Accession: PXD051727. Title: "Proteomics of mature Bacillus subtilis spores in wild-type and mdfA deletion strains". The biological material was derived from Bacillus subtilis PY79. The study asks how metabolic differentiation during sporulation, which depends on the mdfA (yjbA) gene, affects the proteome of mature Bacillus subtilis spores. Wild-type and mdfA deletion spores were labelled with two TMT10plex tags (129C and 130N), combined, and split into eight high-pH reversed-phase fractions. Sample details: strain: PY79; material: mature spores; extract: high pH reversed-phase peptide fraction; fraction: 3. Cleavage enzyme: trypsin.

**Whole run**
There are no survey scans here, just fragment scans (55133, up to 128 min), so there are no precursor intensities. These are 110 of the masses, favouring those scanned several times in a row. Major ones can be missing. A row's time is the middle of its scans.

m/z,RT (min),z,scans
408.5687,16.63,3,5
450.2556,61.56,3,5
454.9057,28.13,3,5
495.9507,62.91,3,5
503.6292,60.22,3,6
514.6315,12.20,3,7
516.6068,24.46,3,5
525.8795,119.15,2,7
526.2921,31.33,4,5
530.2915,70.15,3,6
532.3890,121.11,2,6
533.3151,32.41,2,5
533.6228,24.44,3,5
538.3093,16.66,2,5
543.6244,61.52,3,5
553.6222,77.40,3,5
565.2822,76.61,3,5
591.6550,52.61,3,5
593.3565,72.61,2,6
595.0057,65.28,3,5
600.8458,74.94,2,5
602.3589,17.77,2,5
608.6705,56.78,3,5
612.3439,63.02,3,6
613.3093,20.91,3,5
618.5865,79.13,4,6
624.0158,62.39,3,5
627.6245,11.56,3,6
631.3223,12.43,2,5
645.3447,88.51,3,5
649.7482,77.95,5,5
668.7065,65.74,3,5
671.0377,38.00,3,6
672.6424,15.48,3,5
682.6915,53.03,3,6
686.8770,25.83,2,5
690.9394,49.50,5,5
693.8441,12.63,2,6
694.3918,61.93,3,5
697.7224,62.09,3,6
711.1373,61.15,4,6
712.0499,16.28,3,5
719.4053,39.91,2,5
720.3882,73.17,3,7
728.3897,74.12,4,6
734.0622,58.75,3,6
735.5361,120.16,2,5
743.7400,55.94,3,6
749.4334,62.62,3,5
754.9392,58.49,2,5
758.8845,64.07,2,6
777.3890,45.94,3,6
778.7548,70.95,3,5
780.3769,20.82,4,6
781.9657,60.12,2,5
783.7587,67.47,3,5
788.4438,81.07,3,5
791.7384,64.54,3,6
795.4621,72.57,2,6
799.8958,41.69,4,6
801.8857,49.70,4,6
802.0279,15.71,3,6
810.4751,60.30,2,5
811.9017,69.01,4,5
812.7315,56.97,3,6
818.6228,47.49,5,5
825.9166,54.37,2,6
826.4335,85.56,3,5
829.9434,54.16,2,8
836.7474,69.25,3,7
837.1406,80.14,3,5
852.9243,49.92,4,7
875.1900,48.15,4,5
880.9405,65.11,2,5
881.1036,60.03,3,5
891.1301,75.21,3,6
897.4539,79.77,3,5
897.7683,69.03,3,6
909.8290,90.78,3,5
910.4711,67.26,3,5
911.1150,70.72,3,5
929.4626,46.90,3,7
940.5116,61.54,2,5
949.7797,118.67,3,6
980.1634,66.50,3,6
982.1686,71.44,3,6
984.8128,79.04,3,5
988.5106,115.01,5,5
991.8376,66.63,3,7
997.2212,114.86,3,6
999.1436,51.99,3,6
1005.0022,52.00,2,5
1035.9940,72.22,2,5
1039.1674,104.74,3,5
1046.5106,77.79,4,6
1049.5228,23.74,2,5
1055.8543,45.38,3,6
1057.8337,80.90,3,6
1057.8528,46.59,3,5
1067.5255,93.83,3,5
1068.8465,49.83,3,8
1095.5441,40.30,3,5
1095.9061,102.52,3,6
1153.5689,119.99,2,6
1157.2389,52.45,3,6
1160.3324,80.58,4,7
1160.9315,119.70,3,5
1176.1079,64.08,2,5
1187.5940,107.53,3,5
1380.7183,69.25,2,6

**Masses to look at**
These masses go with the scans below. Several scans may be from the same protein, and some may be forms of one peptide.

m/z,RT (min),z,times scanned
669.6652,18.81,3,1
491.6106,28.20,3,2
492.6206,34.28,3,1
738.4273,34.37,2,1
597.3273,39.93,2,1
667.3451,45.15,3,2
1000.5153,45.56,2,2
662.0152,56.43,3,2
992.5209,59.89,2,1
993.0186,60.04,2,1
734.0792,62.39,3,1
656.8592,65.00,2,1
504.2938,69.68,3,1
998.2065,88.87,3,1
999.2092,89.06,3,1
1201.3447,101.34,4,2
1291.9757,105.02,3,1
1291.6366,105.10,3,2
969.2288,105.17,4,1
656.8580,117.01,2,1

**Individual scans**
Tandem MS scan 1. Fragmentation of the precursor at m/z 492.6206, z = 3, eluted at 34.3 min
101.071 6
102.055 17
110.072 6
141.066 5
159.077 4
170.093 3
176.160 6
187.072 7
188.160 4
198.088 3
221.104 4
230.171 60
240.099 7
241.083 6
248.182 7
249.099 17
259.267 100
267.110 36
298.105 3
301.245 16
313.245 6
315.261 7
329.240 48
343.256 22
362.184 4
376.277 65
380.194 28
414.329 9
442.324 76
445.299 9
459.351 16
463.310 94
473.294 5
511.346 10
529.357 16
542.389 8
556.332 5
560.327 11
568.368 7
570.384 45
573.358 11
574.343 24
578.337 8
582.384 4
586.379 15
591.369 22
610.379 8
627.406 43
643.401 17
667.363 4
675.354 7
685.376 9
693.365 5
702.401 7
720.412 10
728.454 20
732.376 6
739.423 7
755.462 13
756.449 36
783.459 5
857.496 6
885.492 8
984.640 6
Likeliest peptide: [+229.1629]-VLQGEEQSK[+229.1629], confident, 99%
Protein: Probable butyrate kinase (buk, P54532)
Fragment matches:
  101.071 Imm-Q
  102.055 Imm-E
  159.077 internal GE-CO
  187.072 internal GE
  230.171 tag ion
  301.245 a1
  329.240 b1
  376.277 y1
  414.329 a2
  442.324 b2
  445.299 y2-H2O
  463.310 y2
  542.389 a3
  570.384 b3
  573.358 y3-H2O
  574.343 y3-NH3
  591.369 y3
  610.379 b4-NH3
  627.406 b4
  702.401 y4-H2O
  720.412 y4
  728.454 a5
  739.423 b5-NH3
  756.449 b5
  857.496 a6
  885.492 b6

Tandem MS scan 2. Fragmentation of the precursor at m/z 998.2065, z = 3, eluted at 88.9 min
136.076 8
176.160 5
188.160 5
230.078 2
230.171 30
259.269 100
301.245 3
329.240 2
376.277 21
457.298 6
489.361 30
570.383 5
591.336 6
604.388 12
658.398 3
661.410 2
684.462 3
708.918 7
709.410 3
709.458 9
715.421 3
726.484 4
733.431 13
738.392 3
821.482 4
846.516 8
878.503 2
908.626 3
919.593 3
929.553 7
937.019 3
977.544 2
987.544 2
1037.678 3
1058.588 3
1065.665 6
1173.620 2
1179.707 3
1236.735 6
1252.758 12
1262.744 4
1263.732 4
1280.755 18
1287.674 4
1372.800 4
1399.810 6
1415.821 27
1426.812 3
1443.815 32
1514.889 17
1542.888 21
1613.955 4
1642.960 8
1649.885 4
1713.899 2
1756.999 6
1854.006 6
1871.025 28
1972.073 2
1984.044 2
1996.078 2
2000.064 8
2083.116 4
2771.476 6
Likeliest peptide: [+229.1629]-GGLLRPIEGGTYVVNDEM[+15.9949]IEDLK[+229.1629], confident, 99%
Protein: Probable butyrate kinase (buk, P54532)
Fragment matches:
  136.076 Imm-Y
  230.078 internal ND
  230.171 tag ion
  376.277 y1
  457.298 b3
  489.361 y2
  570.383 b4
  604.388 y3
  709.458 b5-NH3
  715.421 y4-H2O
  726.484 b5
  733.431 y4
  821.482 b14^2
  846.516 y5
  878.503 b15^2
  919.593 b7-NH3
  929.553 y6-CH4SO
  1065.665 b8
  1173.620 y8-CH4SO
  1179.707 b10
  1252.758 a11
  1262.744 b11-H2O
  1263.732 b11-NH3
  1280.755 b11
  1287.674 y9-CH4SO
  1415.821 a12
  1443.815 b12
  1514.889 a13
  1542.888 b13
  1854.006 b16-NH3
  1871.025 b16
  1972.073 a17
  2000.064 b17
  2083.116 b18-CH4SO

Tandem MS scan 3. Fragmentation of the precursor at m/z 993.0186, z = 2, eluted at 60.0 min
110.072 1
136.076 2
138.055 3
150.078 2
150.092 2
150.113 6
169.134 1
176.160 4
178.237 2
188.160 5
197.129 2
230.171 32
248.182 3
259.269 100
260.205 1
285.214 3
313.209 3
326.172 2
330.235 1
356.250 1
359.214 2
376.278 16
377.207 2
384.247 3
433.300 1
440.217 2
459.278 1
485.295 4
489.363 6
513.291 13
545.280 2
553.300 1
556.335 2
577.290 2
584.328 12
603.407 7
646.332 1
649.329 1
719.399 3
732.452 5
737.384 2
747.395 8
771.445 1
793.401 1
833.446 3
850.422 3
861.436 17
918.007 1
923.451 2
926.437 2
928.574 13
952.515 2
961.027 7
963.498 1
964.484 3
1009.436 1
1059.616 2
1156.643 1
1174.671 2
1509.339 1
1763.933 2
Likeliest peptide: [+229.1629]-M[+15.9949]AEAYNMPVENIK[+229.1629] at M+1, confident, 99%
Protein: Trigger factor (tig, P80698)
Fragment matches:
  136.076 Imm-Y
  230.171 tag ion
  376.278 y1
  377.207 b1
  384.247 b2-CH4SO
  489.363 y2
  513.291 b3-CH4SO
  577.290 b3
  584.328 b4-CH4SO
  603.407 y3
  732.452 y4
  747.395 b5-CH4SO
  861.436 b6-CH4SO
  928.574 y6
  1059.616 y7
  1156.643 y8-NH3

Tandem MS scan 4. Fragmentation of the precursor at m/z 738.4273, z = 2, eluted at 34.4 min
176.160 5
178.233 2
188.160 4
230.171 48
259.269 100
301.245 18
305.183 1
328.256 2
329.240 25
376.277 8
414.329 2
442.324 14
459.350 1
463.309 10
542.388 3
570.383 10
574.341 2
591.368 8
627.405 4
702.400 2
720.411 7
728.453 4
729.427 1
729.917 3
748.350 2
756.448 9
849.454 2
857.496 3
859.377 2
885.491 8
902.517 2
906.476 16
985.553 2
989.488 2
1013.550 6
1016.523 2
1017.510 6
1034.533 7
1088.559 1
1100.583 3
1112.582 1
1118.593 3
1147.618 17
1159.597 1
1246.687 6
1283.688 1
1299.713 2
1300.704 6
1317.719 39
The same neutral mass as scan 1, at another charge and at about the same time. Recurring here: scan 1's b3, b4, b5, b6, y1, y2, y3 and y4.
Likeliest peptide: [+229.1629]-VLQGEEQSK[+229.1629], confident, 99%
Protein: Probable butyrate kinase (buk, P54532)
Fragment matches:
  230.171 tag ion
  301.245 a1
  329.240 b1
  376.277 y1
  414.329 a2
  442.324 b2
  463.309 y2
  542.388 a3
  570.383 b3
  574.341 y3-NH3
  591.368 y3
  627.405 b4
  702.400 y4-H2O
  720.411 y4
  728.453 a5
  729.427 p-H2O^2
  729.917 p-NH3^2
  756.448 b5
  849.454 y5
  857.496 a6
  885.491 b6
  906.476 y6
  985.553 a7
  1013.550 b7
  1016.523 y7-H2O
  1017.510 y7-NH3
  1034.533 y7
  1100.583 b8
  1147.618 y8

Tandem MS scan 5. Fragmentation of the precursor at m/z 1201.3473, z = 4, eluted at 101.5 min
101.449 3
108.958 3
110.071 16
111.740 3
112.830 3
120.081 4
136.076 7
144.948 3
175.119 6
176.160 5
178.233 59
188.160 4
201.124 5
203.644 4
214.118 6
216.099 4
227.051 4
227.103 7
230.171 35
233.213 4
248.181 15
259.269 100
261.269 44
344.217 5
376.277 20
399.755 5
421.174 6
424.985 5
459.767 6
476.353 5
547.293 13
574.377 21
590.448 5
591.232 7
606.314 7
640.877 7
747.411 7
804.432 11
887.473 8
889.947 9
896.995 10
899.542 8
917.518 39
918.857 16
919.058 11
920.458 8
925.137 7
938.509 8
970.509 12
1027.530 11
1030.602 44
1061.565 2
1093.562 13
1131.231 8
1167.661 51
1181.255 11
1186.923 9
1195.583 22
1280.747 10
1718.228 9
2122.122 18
Likeliest peptide: none found

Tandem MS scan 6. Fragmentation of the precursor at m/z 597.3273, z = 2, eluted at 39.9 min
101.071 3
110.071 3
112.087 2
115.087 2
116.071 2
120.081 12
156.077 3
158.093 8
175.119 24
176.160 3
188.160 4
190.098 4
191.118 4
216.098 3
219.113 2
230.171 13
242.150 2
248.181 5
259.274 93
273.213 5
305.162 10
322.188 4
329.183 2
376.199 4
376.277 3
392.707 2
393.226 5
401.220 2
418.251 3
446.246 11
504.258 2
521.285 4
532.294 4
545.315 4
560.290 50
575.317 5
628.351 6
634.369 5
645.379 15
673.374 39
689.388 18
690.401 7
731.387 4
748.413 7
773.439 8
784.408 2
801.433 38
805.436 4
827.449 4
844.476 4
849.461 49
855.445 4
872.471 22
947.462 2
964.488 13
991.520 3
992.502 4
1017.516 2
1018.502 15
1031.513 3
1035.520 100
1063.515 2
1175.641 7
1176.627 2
Likeliest peptide: [+229.1629]-DTNLQAFR, confident, 99%
Protein: Succinate dehydrogenase iron-sulfur subunit (sdhB, P08066)
Fragment matches:
  101.071 Imm-Q
  112.087 Imm-R-NH3
  120.081 Imm-F
  158.093 y1-NH3
  175.119 y1
  191.118 internal AF-CO
  216.098 internal TN
  219.113 internal AF
  230.171 tag ion
  242.150 internal LQ
  305.162 y2-NH3
  322.188 y2
  329.183 internal TNL
  376.199 y3-NH3
  393.226 y3
  418.251 a2
  446.246 b2
  504.258 y4-NH3
  521.285 y4
  532.294 a3
  560.290 b3
  634.369 y5
  645.379 a4
  673.374 b4
  731.387 y6-NH3
  748.413 y6
  773.439 a5
  784.408 b5-NH3
  801.433 b5
  844.476 a6
  849.461 y7
  855.445 b6-NH3
  872.471 b6

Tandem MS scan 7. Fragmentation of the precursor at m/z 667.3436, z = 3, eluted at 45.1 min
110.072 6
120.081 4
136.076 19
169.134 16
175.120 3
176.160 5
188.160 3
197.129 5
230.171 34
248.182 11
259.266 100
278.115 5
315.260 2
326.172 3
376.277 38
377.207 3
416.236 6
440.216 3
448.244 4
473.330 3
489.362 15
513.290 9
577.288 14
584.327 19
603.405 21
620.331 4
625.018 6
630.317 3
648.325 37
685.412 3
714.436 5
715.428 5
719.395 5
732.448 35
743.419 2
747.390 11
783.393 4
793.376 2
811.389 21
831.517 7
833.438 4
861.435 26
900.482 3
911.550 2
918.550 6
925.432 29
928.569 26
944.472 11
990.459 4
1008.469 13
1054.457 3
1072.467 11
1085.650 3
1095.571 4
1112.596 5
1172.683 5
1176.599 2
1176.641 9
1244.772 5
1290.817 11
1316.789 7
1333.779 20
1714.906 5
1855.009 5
Likeliest peptide: [+229.1629]-M[+15.9949]AEAYNM[+15.9949]PVENIK[+229.1629], confident, 99%
Protein: Trigger factor (tig, P80698)
Fragment matches:
  136.076 Imm-Y
  169.134 internal PV-CO
  197.129 internal PV
  230.171 tag ion
  278.115 internal YN
  326.172 internal PVE
  376.277 y1
  377.207 b1
  440.216 internal PVEN
  448.244 b2
  489.362 y2
  513.290 b3-CH4SO
  577.288 b3
  584.327 b4-CH4SO
  603.405 y3
  620.331 a4
  630.317 b4-H2O
  648.325 b4
  714.436 y4-H2O
  715.428 y4-NH3
  732.448 y4
  747.390 b5-CH4SO
  783.393 a5
  793.376 b5-H2O
  811.389 b5
  831.517 y5
  861.435 b6-CH4SO
  911.550 y6-NH3
  925.432 b6
  928.569 y6
  1008.469 b7-CH4SO
  1054.457 b7-H2O
  1072.467 b7

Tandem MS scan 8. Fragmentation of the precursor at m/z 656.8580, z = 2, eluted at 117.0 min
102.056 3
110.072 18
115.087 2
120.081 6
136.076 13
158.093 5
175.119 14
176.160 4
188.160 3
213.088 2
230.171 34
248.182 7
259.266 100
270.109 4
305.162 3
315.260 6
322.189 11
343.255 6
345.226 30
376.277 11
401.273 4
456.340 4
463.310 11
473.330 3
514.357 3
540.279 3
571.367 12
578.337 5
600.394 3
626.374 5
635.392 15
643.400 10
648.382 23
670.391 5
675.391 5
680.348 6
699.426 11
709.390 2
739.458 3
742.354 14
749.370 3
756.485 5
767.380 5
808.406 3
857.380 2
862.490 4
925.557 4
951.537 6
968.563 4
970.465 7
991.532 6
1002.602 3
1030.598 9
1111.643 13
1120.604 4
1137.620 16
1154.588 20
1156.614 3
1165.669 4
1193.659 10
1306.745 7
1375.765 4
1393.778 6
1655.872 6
Likeliest peptide: [+229.1629]-IIDQYEFR, confident, 99%
Protein: Probable butyrate kinase (buk, P54532)
Fragment matches:
  102.056 Imm-E
  120.081 Imm-F
  136.076 Imm-Y
  158.093 y1-NH3
  175.119 y1
  230.171 tag ion
  305.162 y2-NH3
  315.260 a1
  322.189 y2
  343.255 b1
  456.340 b2
  571.367 b3
  699.426 b4
  742.354 y5
  857.380 y6
  862.490 b5
  970.465 y7
  991.532 b6

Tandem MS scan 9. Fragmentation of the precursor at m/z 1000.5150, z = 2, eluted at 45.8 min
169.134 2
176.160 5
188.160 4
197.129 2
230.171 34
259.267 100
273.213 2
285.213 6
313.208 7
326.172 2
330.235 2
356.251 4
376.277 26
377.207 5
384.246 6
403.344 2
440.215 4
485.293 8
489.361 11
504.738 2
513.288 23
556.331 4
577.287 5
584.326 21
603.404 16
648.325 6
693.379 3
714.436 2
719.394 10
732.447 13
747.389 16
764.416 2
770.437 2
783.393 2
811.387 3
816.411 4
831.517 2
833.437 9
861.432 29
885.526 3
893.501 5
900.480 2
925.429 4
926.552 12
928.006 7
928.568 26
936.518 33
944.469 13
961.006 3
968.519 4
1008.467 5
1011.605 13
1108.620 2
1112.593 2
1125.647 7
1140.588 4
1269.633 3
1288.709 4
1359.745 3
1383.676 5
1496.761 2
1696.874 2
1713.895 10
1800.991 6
Same neutral mass as scan 7, in a different charge state. The peaks in common include scan 7's b5, b6, y1, y2, y3, y4, y5 and y6.
Likeliest peptide: [+229.1629]-M[+15.9949]AEAYNM[+15.9949]PVENIK[+229.1629], confident, 99%
Protein: Trigger factor (tig, P80698)
Fragment matches:
  230.171 tag ion
  326.172 internal PVE
  376.277 y1
  377.207 b1
  384.246 b2-CH4SO
  440.215 internal PVEN
  489.361 y2
  513.288 b3-CH4SO
  577.287 b3
  584.326 b4-CH4SO
  603.404 y3
  648.325 b4
  714.436 y4-H2O
  732.447 y4
  747.389 b5-CH4SO
  783.393 a5
  811.387 b5
  831.517 y5
  861.432 b6-CH4SO
  925.429 b6
  928.568 y6
  968.519 p-CH4SO^2
  1008.467 b7-CH4SO
  1011.605 y7-CH4SO
  1125.647 y8-CH4SO
  1288.709 y9-CH4SO
  1359.745 y10-CH4SO

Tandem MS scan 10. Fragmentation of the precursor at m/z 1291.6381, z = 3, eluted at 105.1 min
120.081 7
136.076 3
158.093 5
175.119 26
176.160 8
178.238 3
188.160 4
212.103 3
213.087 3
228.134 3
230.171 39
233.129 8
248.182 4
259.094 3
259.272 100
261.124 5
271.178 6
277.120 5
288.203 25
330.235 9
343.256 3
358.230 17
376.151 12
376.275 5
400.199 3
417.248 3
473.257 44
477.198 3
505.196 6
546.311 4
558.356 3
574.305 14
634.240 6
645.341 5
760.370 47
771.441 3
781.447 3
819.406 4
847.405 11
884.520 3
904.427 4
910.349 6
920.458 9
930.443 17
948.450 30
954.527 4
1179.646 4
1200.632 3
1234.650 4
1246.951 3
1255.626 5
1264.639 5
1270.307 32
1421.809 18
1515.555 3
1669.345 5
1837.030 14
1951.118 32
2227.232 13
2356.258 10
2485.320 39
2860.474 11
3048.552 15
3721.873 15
Likeliest peptide: [+229.1629]-QDTADSTPYDEEFEIPYRPNLNVISALM[+15.9949]EIR at M+1, probable, 85% / another sequence or form, unlikely, 15%
Protein: Succinate dehydrogenase iron-sulfur subunit (sdhB, P08066)
Fragment matches:
  120.081 Imm-F
  136.076 Imm-Y
  158.093 y1-NH3
  175.119 y1
  230.171 tag ion
  271.178 y2-NH3
  288.203 y2
  330.235 a1
  358.230 b1
  376.151 internal PYD
  417.248 y3
  473.257 b2
  477.198 internal TPYD
  505.196 internal PYDE
  546.311 a3
  574.305 b3
  634.240 internal PYDEE
  645.341 b4
  760.370 b5
  771.441 y7-CH4SO
  819.406 a6
  847.405 b6
  884.520 y8-CH4SO
  920.458 a7
  930.443 b7-H2O
  948.450 b7
  1421.809 y13-CH4SO
  1951.118 y17-CH4SO
  2227.232 y19-CH4SO
  2356.258 y20-CH4SO
  2485.320 y21-CH4SO
  2860.474 y24-CH4SO
  3048.552 y26-CH4SO

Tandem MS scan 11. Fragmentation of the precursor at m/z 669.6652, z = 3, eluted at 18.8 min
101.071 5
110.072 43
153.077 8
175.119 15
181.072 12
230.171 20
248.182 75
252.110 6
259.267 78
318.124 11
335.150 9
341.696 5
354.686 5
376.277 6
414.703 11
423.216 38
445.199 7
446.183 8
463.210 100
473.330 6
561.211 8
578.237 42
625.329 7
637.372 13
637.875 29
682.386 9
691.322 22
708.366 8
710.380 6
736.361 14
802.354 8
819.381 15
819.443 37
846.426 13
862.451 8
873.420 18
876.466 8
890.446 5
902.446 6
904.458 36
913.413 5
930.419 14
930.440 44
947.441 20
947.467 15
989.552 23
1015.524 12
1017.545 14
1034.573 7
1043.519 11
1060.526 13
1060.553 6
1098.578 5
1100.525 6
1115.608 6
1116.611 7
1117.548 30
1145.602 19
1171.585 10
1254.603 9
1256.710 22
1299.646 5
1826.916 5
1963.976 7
Likeliest peptide: no reliable match

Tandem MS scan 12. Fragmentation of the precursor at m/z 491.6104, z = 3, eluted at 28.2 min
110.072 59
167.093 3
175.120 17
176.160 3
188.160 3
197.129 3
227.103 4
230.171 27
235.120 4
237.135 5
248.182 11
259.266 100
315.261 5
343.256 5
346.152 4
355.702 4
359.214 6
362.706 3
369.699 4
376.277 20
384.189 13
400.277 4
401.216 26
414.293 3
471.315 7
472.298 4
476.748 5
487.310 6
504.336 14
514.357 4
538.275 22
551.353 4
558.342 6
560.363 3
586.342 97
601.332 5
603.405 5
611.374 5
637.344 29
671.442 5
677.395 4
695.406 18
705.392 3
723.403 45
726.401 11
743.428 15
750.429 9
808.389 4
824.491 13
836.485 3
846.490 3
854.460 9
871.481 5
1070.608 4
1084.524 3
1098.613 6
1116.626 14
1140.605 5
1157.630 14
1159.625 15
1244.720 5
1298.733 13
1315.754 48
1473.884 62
Likeliest peptide: [+229.1629]-IGADHIVHPER, confident, 99%
Protein: Ktr system potassium uptake protein C (ktrC, P39760)
Fragment matches:
  110.072 Imm-H
  175.120 y1
  230.171 tag ion
  315.261 a1
  343.256 b1
  384.189 y3-NH3
  400.277 b2
  401.216 y3
  471.315 b3
  538.275 y4
  586.342 b4
  637.344 y5
  695.406 a5
  705.392 b5-H2O
  723.403 b5
  750.429 y6
  836.485 b6

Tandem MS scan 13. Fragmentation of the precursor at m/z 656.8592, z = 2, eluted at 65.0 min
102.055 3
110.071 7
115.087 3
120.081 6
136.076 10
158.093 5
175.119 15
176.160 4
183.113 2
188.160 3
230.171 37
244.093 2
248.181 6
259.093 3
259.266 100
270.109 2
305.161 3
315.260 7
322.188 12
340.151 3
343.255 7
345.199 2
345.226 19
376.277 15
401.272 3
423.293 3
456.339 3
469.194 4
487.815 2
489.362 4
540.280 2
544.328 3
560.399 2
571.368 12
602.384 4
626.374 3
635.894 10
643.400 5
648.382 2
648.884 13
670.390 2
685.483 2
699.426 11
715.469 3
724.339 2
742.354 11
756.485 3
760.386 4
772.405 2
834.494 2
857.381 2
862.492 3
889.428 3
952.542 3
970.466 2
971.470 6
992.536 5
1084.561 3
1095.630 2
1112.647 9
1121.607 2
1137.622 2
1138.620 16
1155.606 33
Same precursor as scan 8, but 52 min earlier. Recurring here: that scan's b3, b4, b5, y1, y2, y5, y6 and y7.
Likeliest peptide: [+229.1629]-IIDQYEFR, confident, 99%
Protein: Probable butyrate kinase (buk, P54532)
Fragment matches:
  102.055 Imm-E
  120.081 Imm-F
  136.076 Imm-Y
  158.093 y1-NH3
  175.119 y1
  230.171 tag ion
  305.161 y2-NH3
  315.260 a1
  322.188 y2
  343.255 b1
  456.339 b2
  571.368 b3
  699.426 b4
  724.339 y5-H2O
  742.354 y5
  834.494 a5
  857.381 y6
  862.492 b5
  970.466 y7

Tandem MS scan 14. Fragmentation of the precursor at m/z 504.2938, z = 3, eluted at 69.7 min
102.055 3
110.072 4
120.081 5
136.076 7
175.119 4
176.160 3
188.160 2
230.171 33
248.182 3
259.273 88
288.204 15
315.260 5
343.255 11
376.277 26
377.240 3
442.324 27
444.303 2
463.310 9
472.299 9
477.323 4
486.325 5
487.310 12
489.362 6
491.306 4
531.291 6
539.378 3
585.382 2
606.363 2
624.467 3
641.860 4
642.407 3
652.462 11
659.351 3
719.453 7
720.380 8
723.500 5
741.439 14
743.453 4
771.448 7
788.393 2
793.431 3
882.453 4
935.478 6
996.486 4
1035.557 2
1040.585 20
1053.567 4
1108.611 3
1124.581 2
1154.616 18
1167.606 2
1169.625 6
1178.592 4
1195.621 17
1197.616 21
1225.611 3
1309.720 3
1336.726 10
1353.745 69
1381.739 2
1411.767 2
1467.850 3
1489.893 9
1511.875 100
Likeliest peptide: [+229.1629]-LVPLAEQGADLR, probable, 90%
Protein: Anti-sigma-B factor antagonist (rsbV, P17903)
Fragment matches:
  102.055 Imm-E
  175.119 y1
  230.171 tag ion
  288.204 y2
  315.260 a1
  343.255 b1
  442.324 b2
  531.291 y5
  539.378 b3
  624.467 a4
  652.462 b4
  659.351 y6
  723.500 b5
  788.393 y7

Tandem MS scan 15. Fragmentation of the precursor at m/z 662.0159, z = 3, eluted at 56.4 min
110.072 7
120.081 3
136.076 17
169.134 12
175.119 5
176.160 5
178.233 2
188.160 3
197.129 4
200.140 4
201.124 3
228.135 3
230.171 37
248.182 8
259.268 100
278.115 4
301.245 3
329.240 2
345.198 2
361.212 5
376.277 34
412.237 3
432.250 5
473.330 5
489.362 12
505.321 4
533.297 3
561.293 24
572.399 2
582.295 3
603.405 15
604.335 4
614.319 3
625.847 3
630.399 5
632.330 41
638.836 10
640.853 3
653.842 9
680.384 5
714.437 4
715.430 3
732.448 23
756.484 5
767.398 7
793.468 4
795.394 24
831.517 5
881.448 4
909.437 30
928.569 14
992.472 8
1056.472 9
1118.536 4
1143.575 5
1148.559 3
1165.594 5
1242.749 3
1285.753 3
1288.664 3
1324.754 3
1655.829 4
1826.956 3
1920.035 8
Against scan 7, this peptide measures about 15.98 Da lighter. Shared peaks include that scan's y1, y2, y3, y4, y5 and y6. Shifted by that mass: that scan's b2 to 432.250, b3 to 561.293, b4 to 632.330, b5 to 795.394, b6 to 909.437.
Likeliest peptide: [+229.1629]-MAEAYNM[+15.9949]PVENIK[+229.1629], confident, 99%
Protein: Trigger factor (tig, P80698)
Fragment matches:
  136.076 Imm-Y
  169.134 internal PV-CO
  197.129 internal PV
  200.140 internal NI-CO
  228.135 internal NI
  230.171 tag ion
  278.115 internal YN
  361.212 b1
  376.277 y1
  432.250 b2
  489.362 y2
  533.297 a3
  561.293 b3
  603.405 y3
  604.335 a4
  614.319 b4-H2O
  632.330 b4
  714.437 y4-H2O
  732.448 y4
  767.398 a5
  795.394 b5
  831.517 y5
  881.448 a6
  909.437 b6
  928.569 y6
  992.472 b7-CH4SO
  1056.472 b7

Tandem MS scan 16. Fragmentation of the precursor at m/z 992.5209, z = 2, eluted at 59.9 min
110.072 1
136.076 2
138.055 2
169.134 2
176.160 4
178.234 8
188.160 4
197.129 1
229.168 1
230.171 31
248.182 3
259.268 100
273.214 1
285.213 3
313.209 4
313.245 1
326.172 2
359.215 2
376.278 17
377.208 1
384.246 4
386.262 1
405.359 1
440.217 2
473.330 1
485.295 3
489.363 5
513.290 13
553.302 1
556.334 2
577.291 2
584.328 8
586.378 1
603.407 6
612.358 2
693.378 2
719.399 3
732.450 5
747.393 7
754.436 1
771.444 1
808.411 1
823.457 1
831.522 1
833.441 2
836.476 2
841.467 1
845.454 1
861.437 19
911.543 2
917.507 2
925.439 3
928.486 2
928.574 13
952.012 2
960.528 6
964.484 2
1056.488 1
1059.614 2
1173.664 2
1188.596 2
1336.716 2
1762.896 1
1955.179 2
The same neutral mass as scan 15, at another charge, but 3 min later. A modification may sit on another residue here, which would move the fragments between the two sites. Recurring here: that scan's b7, y1, y2, y3, y4, y5 and y6.
Likeliest peptide: [+229.1629]-M[+15.9949]AEAYNMPVENIK[+229.1629], confident, 99%
Protein: Trigger factor (tig, P80698)
Fragment matches:
  136.076 Imm-Y
  230.171 tag ion
  376.278 y1
  377.208 b1
  384.246 b2-CH4SO
  489.363 y2
  513.290 b3-CH4SO
  577.291 b3
  584.328 b4-CH4SO
  586.378 y3-NH3
  603.407 y3
  732.450 y4
  747.393 b5-CH4SO
  831.522 y5
  861.437 b6-CH4SO
  911.543 y6-NH3
  925.439 b6
  928.574 y6
  960.528 p-CH4SO^2
  1056.488 b7
  1059.614 y7
  1173.664 y8
  1188.596 b9-CH4SO
  1336.716 y9

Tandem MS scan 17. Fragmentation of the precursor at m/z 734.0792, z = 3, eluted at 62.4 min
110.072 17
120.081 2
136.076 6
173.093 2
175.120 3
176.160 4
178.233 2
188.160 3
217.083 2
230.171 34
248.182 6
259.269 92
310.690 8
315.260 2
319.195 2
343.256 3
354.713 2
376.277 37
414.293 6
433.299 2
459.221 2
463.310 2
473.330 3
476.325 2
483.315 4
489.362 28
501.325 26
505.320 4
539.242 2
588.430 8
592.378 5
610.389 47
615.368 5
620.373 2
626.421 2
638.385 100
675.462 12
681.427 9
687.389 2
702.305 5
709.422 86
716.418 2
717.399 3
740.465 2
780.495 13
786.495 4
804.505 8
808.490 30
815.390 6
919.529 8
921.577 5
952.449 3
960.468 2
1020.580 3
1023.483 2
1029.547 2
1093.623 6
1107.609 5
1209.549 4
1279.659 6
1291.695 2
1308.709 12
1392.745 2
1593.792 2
Likeliest peptide: [+229.1629]-IASHAVIGDSTDESVLK[+229.1629], confident, 99%
Protein: Ktr system potassium uptake protein C (ktrC, P39760)
Fragment matches:
  110.072 Imm-H
  217.083 internal TD
  230.171 tag ion
  310.690 b4-H2O^2
  315.260 a1
  343.256 b1
  376.277 y1
  414.293 b2
  473.330 a3
  483.315 b3-H2O
  489.362 y2
  501.325 b3
  588.430 y3
  610.389 a4
  620.373 b4-H2O
  638.385 b4
  675.462 y4
  681.427 a5
  709.422 b5
  780.495 a6
  786.495 y5-H2O
  804.505 y5
  808.490 b6
  919.529 y6
  921.577 b7
  1020.580 y7
  1093.623 b9
  1107.609 y8
  1279.659 y10
  1392.745 y11

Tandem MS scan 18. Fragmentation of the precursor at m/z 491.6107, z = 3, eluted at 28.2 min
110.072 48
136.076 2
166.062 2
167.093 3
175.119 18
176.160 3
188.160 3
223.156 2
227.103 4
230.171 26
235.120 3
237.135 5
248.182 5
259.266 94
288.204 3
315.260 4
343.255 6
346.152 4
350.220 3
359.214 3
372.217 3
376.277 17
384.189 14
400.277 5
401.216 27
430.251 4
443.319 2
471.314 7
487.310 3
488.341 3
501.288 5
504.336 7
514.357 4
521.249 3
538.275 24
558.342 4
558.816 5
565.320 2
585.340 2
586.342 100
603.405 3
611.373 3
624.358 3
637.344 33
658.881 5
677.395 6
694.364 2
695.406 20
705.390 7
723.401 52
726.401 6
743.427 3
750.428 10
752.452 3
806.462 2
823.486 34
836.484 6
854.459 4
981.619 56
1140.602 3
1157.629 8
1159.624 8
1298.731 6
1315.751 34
Same precursor as scan 12 and at about the same time. The peaks in common include scan 12's b4, b5, b6, y1, y3, y4, y5 and y6.
Likeliest peptide: [+229.1629]-IGADHIVHPER, confident, 99%
Protein: Ktr system potassium uptake protein C (ktrC, P39760)
Fragment matches:
  110.072 Imm-H
  175.119 y1
  227.103 internal PE
  230.171 tag ion
  235.120 internal HP
  237.135 internal VH
  315.260 a1
  343.255 b1
  350.220 internal HIV
  384.189 y3-NH3
  400.277 b2
  401.216 y3
  443.319 a3
  471.314 b3
  521.249 y4-NH3
  538.275 y4
  585.340 b9^2
  586.342 b4
  637.344 y5
  695.406 a5
  705.390 b5-H2O
  723.401 b5
  750.428 y6
  836.484 b6

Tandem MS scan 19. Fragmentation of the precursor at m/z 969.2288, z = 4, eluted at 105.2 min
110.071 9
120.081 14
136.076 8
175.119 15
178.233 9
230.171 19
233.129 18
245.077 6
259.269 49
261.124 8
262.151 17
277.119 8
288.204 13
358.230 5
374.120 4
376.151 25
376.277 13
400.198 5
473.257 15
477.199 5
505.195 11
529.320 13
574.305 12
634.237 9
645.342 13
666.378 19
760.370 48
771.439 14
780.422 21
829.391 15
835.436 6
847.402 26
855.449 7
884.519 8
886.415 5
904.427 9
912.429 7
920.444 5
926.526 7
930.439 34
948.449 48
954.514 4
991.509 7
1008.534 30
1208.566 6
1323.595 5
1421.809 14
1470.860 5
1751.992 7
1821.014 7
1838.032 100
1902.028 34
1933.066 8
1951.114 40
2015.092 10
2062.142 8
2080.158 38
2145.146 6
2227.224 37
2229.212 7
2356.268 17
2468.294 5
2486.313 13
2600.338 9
Likeliest peptide: [+229.1629]-QDTADSTPYDEEFEIPYRPNLNVISALM[+15.9949]EIR at M+2, probable, 85% / another sequence or form, unlikely, 15%
Protein: Succinate dehydrogenase iron-sulfur subunit (sdhB, P08066)
Fragment matches:
  120.081 Imm-F
  136.076 Imm-Y
  175.119 y1
  230.171 tag ion
  288.204 y2
  358.230 b1
  374.120 internal DEE
  376.151 internal PYD
  473.257 b2
  477.199 internal TPYD
  505.195 internal PYDE
  574.305 b3
  634.237 internal PYDEE
  645.342 b4
  760.370 b5
  771.439 y7-CH4SO
  829.391 b6-H2O
  835.436 y7
  847.402 b6
  884.519 y8-CH4SO
  930.439 b7-H2O
  948.449 b7
  1208.566 b9
  1323.595 b10
  1421.809 y13-CH4SO
  1838.032 y16-CH4SO
  1902.028 y16
  1951.114 y17-CH4SO
  2080.158 y18-CH4SO
  2227.224 y19-CH4SO
  2356.268 y20-CH4SO
  2600.338 y22-CH4SO

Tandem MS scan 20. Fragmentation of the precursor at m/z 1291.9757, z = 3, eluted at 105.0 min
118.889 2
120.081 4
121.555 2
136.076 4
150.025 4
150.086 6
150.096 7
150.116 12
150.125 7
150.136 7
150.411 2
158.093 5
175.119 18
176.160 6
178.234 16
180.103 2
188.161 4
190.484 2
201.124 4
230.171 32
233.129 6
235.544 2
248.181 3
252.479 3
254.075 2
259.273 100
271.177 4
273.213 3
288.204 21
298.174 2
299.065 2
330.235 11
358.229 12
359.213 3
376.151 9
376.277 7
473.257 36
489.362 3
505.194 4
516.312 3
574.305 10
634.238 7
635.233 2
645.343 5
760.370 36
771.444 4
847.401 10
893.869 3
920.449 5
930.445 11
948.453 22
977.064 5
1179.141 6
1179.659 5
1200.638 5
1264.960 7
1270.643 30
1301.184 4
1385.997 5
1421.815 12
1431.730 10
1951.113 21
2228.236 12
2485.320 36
Likeliest peptide: [+229.1629]-QDTADSTPYDEEFEIPYRPNLNVISALM[+15.9949]EIR at M+2, probable, 85% / another sequence or form, unlikely, 15%
Protein: Succinate dehydrogenase iron-sulfur subunit (sdhB, P08066)
Fragment matches:
  120.081 Imm-F
  136.076 Imm-Y
  158.093 y1-NH3
  175.119 y1
  230.171 tag ion
  271.177 y2-NH3
  288.204 y2
  330.235 a1
  358.229 b1
  376.151 internal PYD
  473.257 b2
  505.194 internal PYDE
  574.305 b3
  634.238 internal PYDEE
  645.343 b4
  760.370 b5
  771.444 y7-CH4SO
  847.401 b6
  920.449 a7
  930.445 b7-H2O
  948.453 b7
  1421.815 y13-CH4SO
  1951.113 y17-CH4SO
  2485.320 y21-CH4SO

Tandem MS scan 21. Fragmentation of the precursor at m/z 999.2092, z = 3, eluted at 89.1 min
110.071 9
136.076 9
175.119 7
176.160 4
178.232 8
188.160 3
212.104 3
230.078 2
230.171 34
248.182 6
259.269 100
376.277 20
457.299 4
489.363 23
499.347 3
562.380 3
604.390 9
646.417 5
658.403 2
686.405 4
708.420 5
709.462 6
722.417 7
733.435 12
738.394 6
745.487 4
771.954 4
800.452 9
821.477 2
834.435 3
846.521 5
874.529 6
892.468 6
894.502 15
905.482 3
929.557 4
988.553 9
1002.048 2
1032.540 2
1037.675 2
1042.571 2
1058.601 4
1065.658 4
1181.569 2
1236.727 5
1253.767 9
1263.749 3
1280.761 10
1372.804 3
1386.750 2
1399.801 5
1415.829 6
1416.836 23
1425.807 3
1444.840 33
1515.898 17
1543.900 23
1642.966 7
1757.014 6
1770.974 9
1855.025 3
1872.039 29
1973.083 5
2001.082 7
Likeliest peptide: [+229.1629]-GGLLRPIEGGTYVVNDEM[+15.9949]IEDLK[+229.1629] at M+3, likely, 75% / [+229.1629]-GGLLRPIEGGTYVVN[+0.9840]DEM[+15.9949]IEDLK[+229.1629] at M+2, unlikely, 25%
Protein: Probable butyrate kinase (buk, P54532)
Fragment matches for the leading candidate:
  136.076 Imm-Y
  230.171 tag ion
  376.277 y1
  457.299 b3
  489.363 y2
  604.390 y3
  709.462 b5-NH3
  722.417 b12^2
  733.435 y4
  771.954 b13^2
  821.477 b14^2
  846.521 y5
  929.557 y6-CH4SO
  1037.675 a8
  1058.601 y7-CH4SO
  1065.658 b8
  1280.761 b11
  1425.807 b12-H2O

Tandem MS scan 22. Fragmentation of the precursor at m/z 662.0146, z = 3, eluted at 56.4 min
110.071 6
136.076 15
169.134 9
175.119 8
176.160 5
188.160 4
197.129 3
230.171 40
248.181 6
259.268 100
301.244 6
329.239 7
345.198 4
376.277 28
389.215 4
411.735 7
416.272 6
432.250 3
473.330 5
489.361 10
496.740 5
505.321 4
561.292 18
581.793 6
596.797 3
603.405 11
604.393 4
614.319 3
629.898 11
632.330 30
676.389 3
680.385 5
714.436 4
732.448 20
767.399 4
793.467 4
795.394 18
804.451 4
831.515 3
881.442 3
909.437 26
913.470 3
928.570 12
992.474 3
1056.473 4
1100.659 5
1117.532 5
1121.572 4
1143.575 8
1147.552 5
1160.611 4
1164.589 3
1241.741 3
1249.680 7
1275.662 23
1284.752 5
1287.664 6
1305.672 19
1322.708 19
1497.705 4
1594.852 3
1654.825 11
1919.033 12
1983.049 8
Same precursor as scan 15 and at about the same time. Shared peaks include that scan's b6, b7, y1, y2, y3, y4, y5 and y6.
Likeliest peptide: [+229.1629]-MAEAYNM[+15.9949]PVENIK[+229.1629], confident, 99%
Protein: Trigger factor (tig, P80698)
Fragment matches:
  136.076 Imm-Y
  230.171 tag ion
  376.277 y1
  432.250 b2
  489.361 y2
  561.292 b3
  603.405 y3
  614.319 b4-H2O
  632.330 b4
  714.436 y4-H2O
  732.448 y4
  767.399 a5
  795.394 b5
  831.515 y5
  881.442 a6
  909.437 b6
  928.570 y6
  992.474 b7-CH4SO
  1056.473 b7

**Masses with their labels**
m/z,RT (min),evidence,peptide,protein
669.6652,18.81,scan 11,unknown,-
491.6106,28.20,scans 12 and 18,[+229.1629]-IGADHIVHPER,ktrC
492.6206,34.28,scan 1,[+229.1629]-VLQGEEQSK[+229.1629],buk
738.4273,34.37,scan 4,[+229.1629]-VLQGEEQSK[+229.1629],buk
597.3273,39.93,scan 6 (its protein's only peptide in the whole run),[+229.1629]-DTNLQAFR,sdhB (rests on one peptide)
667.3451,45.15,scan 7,[+229.1629]-M[+15.9949]AEAYNM[+15.9949]PVENIK[+229.1629],tig
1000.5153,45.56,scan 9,[+229.1629]-M[+15.9949]AEAYNM[+15.9949]PVENIK[+229.1629],tig
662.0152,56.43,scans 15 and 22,[+229.1629]-MAEAYNM[+15.9949]PVENIK[+229.1629],tig
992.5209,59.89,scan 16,[+229.1629]-M[+15.9949]AEAYNMPVENIK[+229.1629],tig
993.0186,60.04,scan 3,[+229.1629]-M[+15.9949]AEAYNMPVENIK[+229.1629] at M+1,tig
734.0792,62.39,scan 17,[+229.1629]-IASHAVIGDSTDESVLK[+229.1629],ktrC
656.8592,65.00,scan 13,[+229.1629]-IIDQYEFR,buk
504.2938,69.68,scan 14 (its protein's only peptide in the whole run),[+229.1629]-LVPLAEQGADLR,rsbV (rests on one peptide)
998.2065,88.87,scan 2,[+229.1629]-GGLLRPIEGGTYVVNDEM[+15.9949]IEDLK[+229.1629],buk
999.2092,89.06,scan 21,[+229.1629]-GGLLRPIEGGTYVVNDEM[+15.9949]IEDLK[+229.1629] at M+3 (uncertain),buk
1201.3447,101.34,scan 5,unknown,-
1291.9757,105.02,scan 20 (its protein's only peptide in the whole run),[+229.1629]-QDTADSTPYDEEFEIPYRPNLNVISALM[+15.9949]EIR at M+2,sdhB (rests on one peptide)
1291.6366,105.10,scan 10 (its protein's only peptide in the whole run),[+229.1629]-QDTADSTPYDEEFEIPYRPNLNVISALM[+15.9949]EIR at M+1,sdhB (rests on one peptide)
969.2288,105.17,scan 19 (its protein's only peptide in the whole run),[+229.1629]-QDTADSTPYDEEFEIPYRPNLNVISALM[+15.9949]EIR at M+2,sdhB (rests on one peptide)
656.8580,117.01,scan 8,[+229.1629]-IIDQYEFR,buk

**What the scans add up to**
- Scans 1, 2, 4, 8, 13 and 21: 3 peptides of Probable butyrate kinase (buk, P54532). These scans cover residues 49-56, 81-103 and 350-358 of its 363 residues.
- Scans 6, 10, 19 and 20: 2 peptides of Succinate dehydrogenase iron-sulfur subunit (sdhB, P08066). These scans cover residues 14-44 and 238-245 of its 253 residues.
- Scans 12, 17 and 18: 2 peptides of Ktr system potassium uptake protein C (ktrC, P39760). These scans cover residues 44-60 and 112-122 of its 221 residues.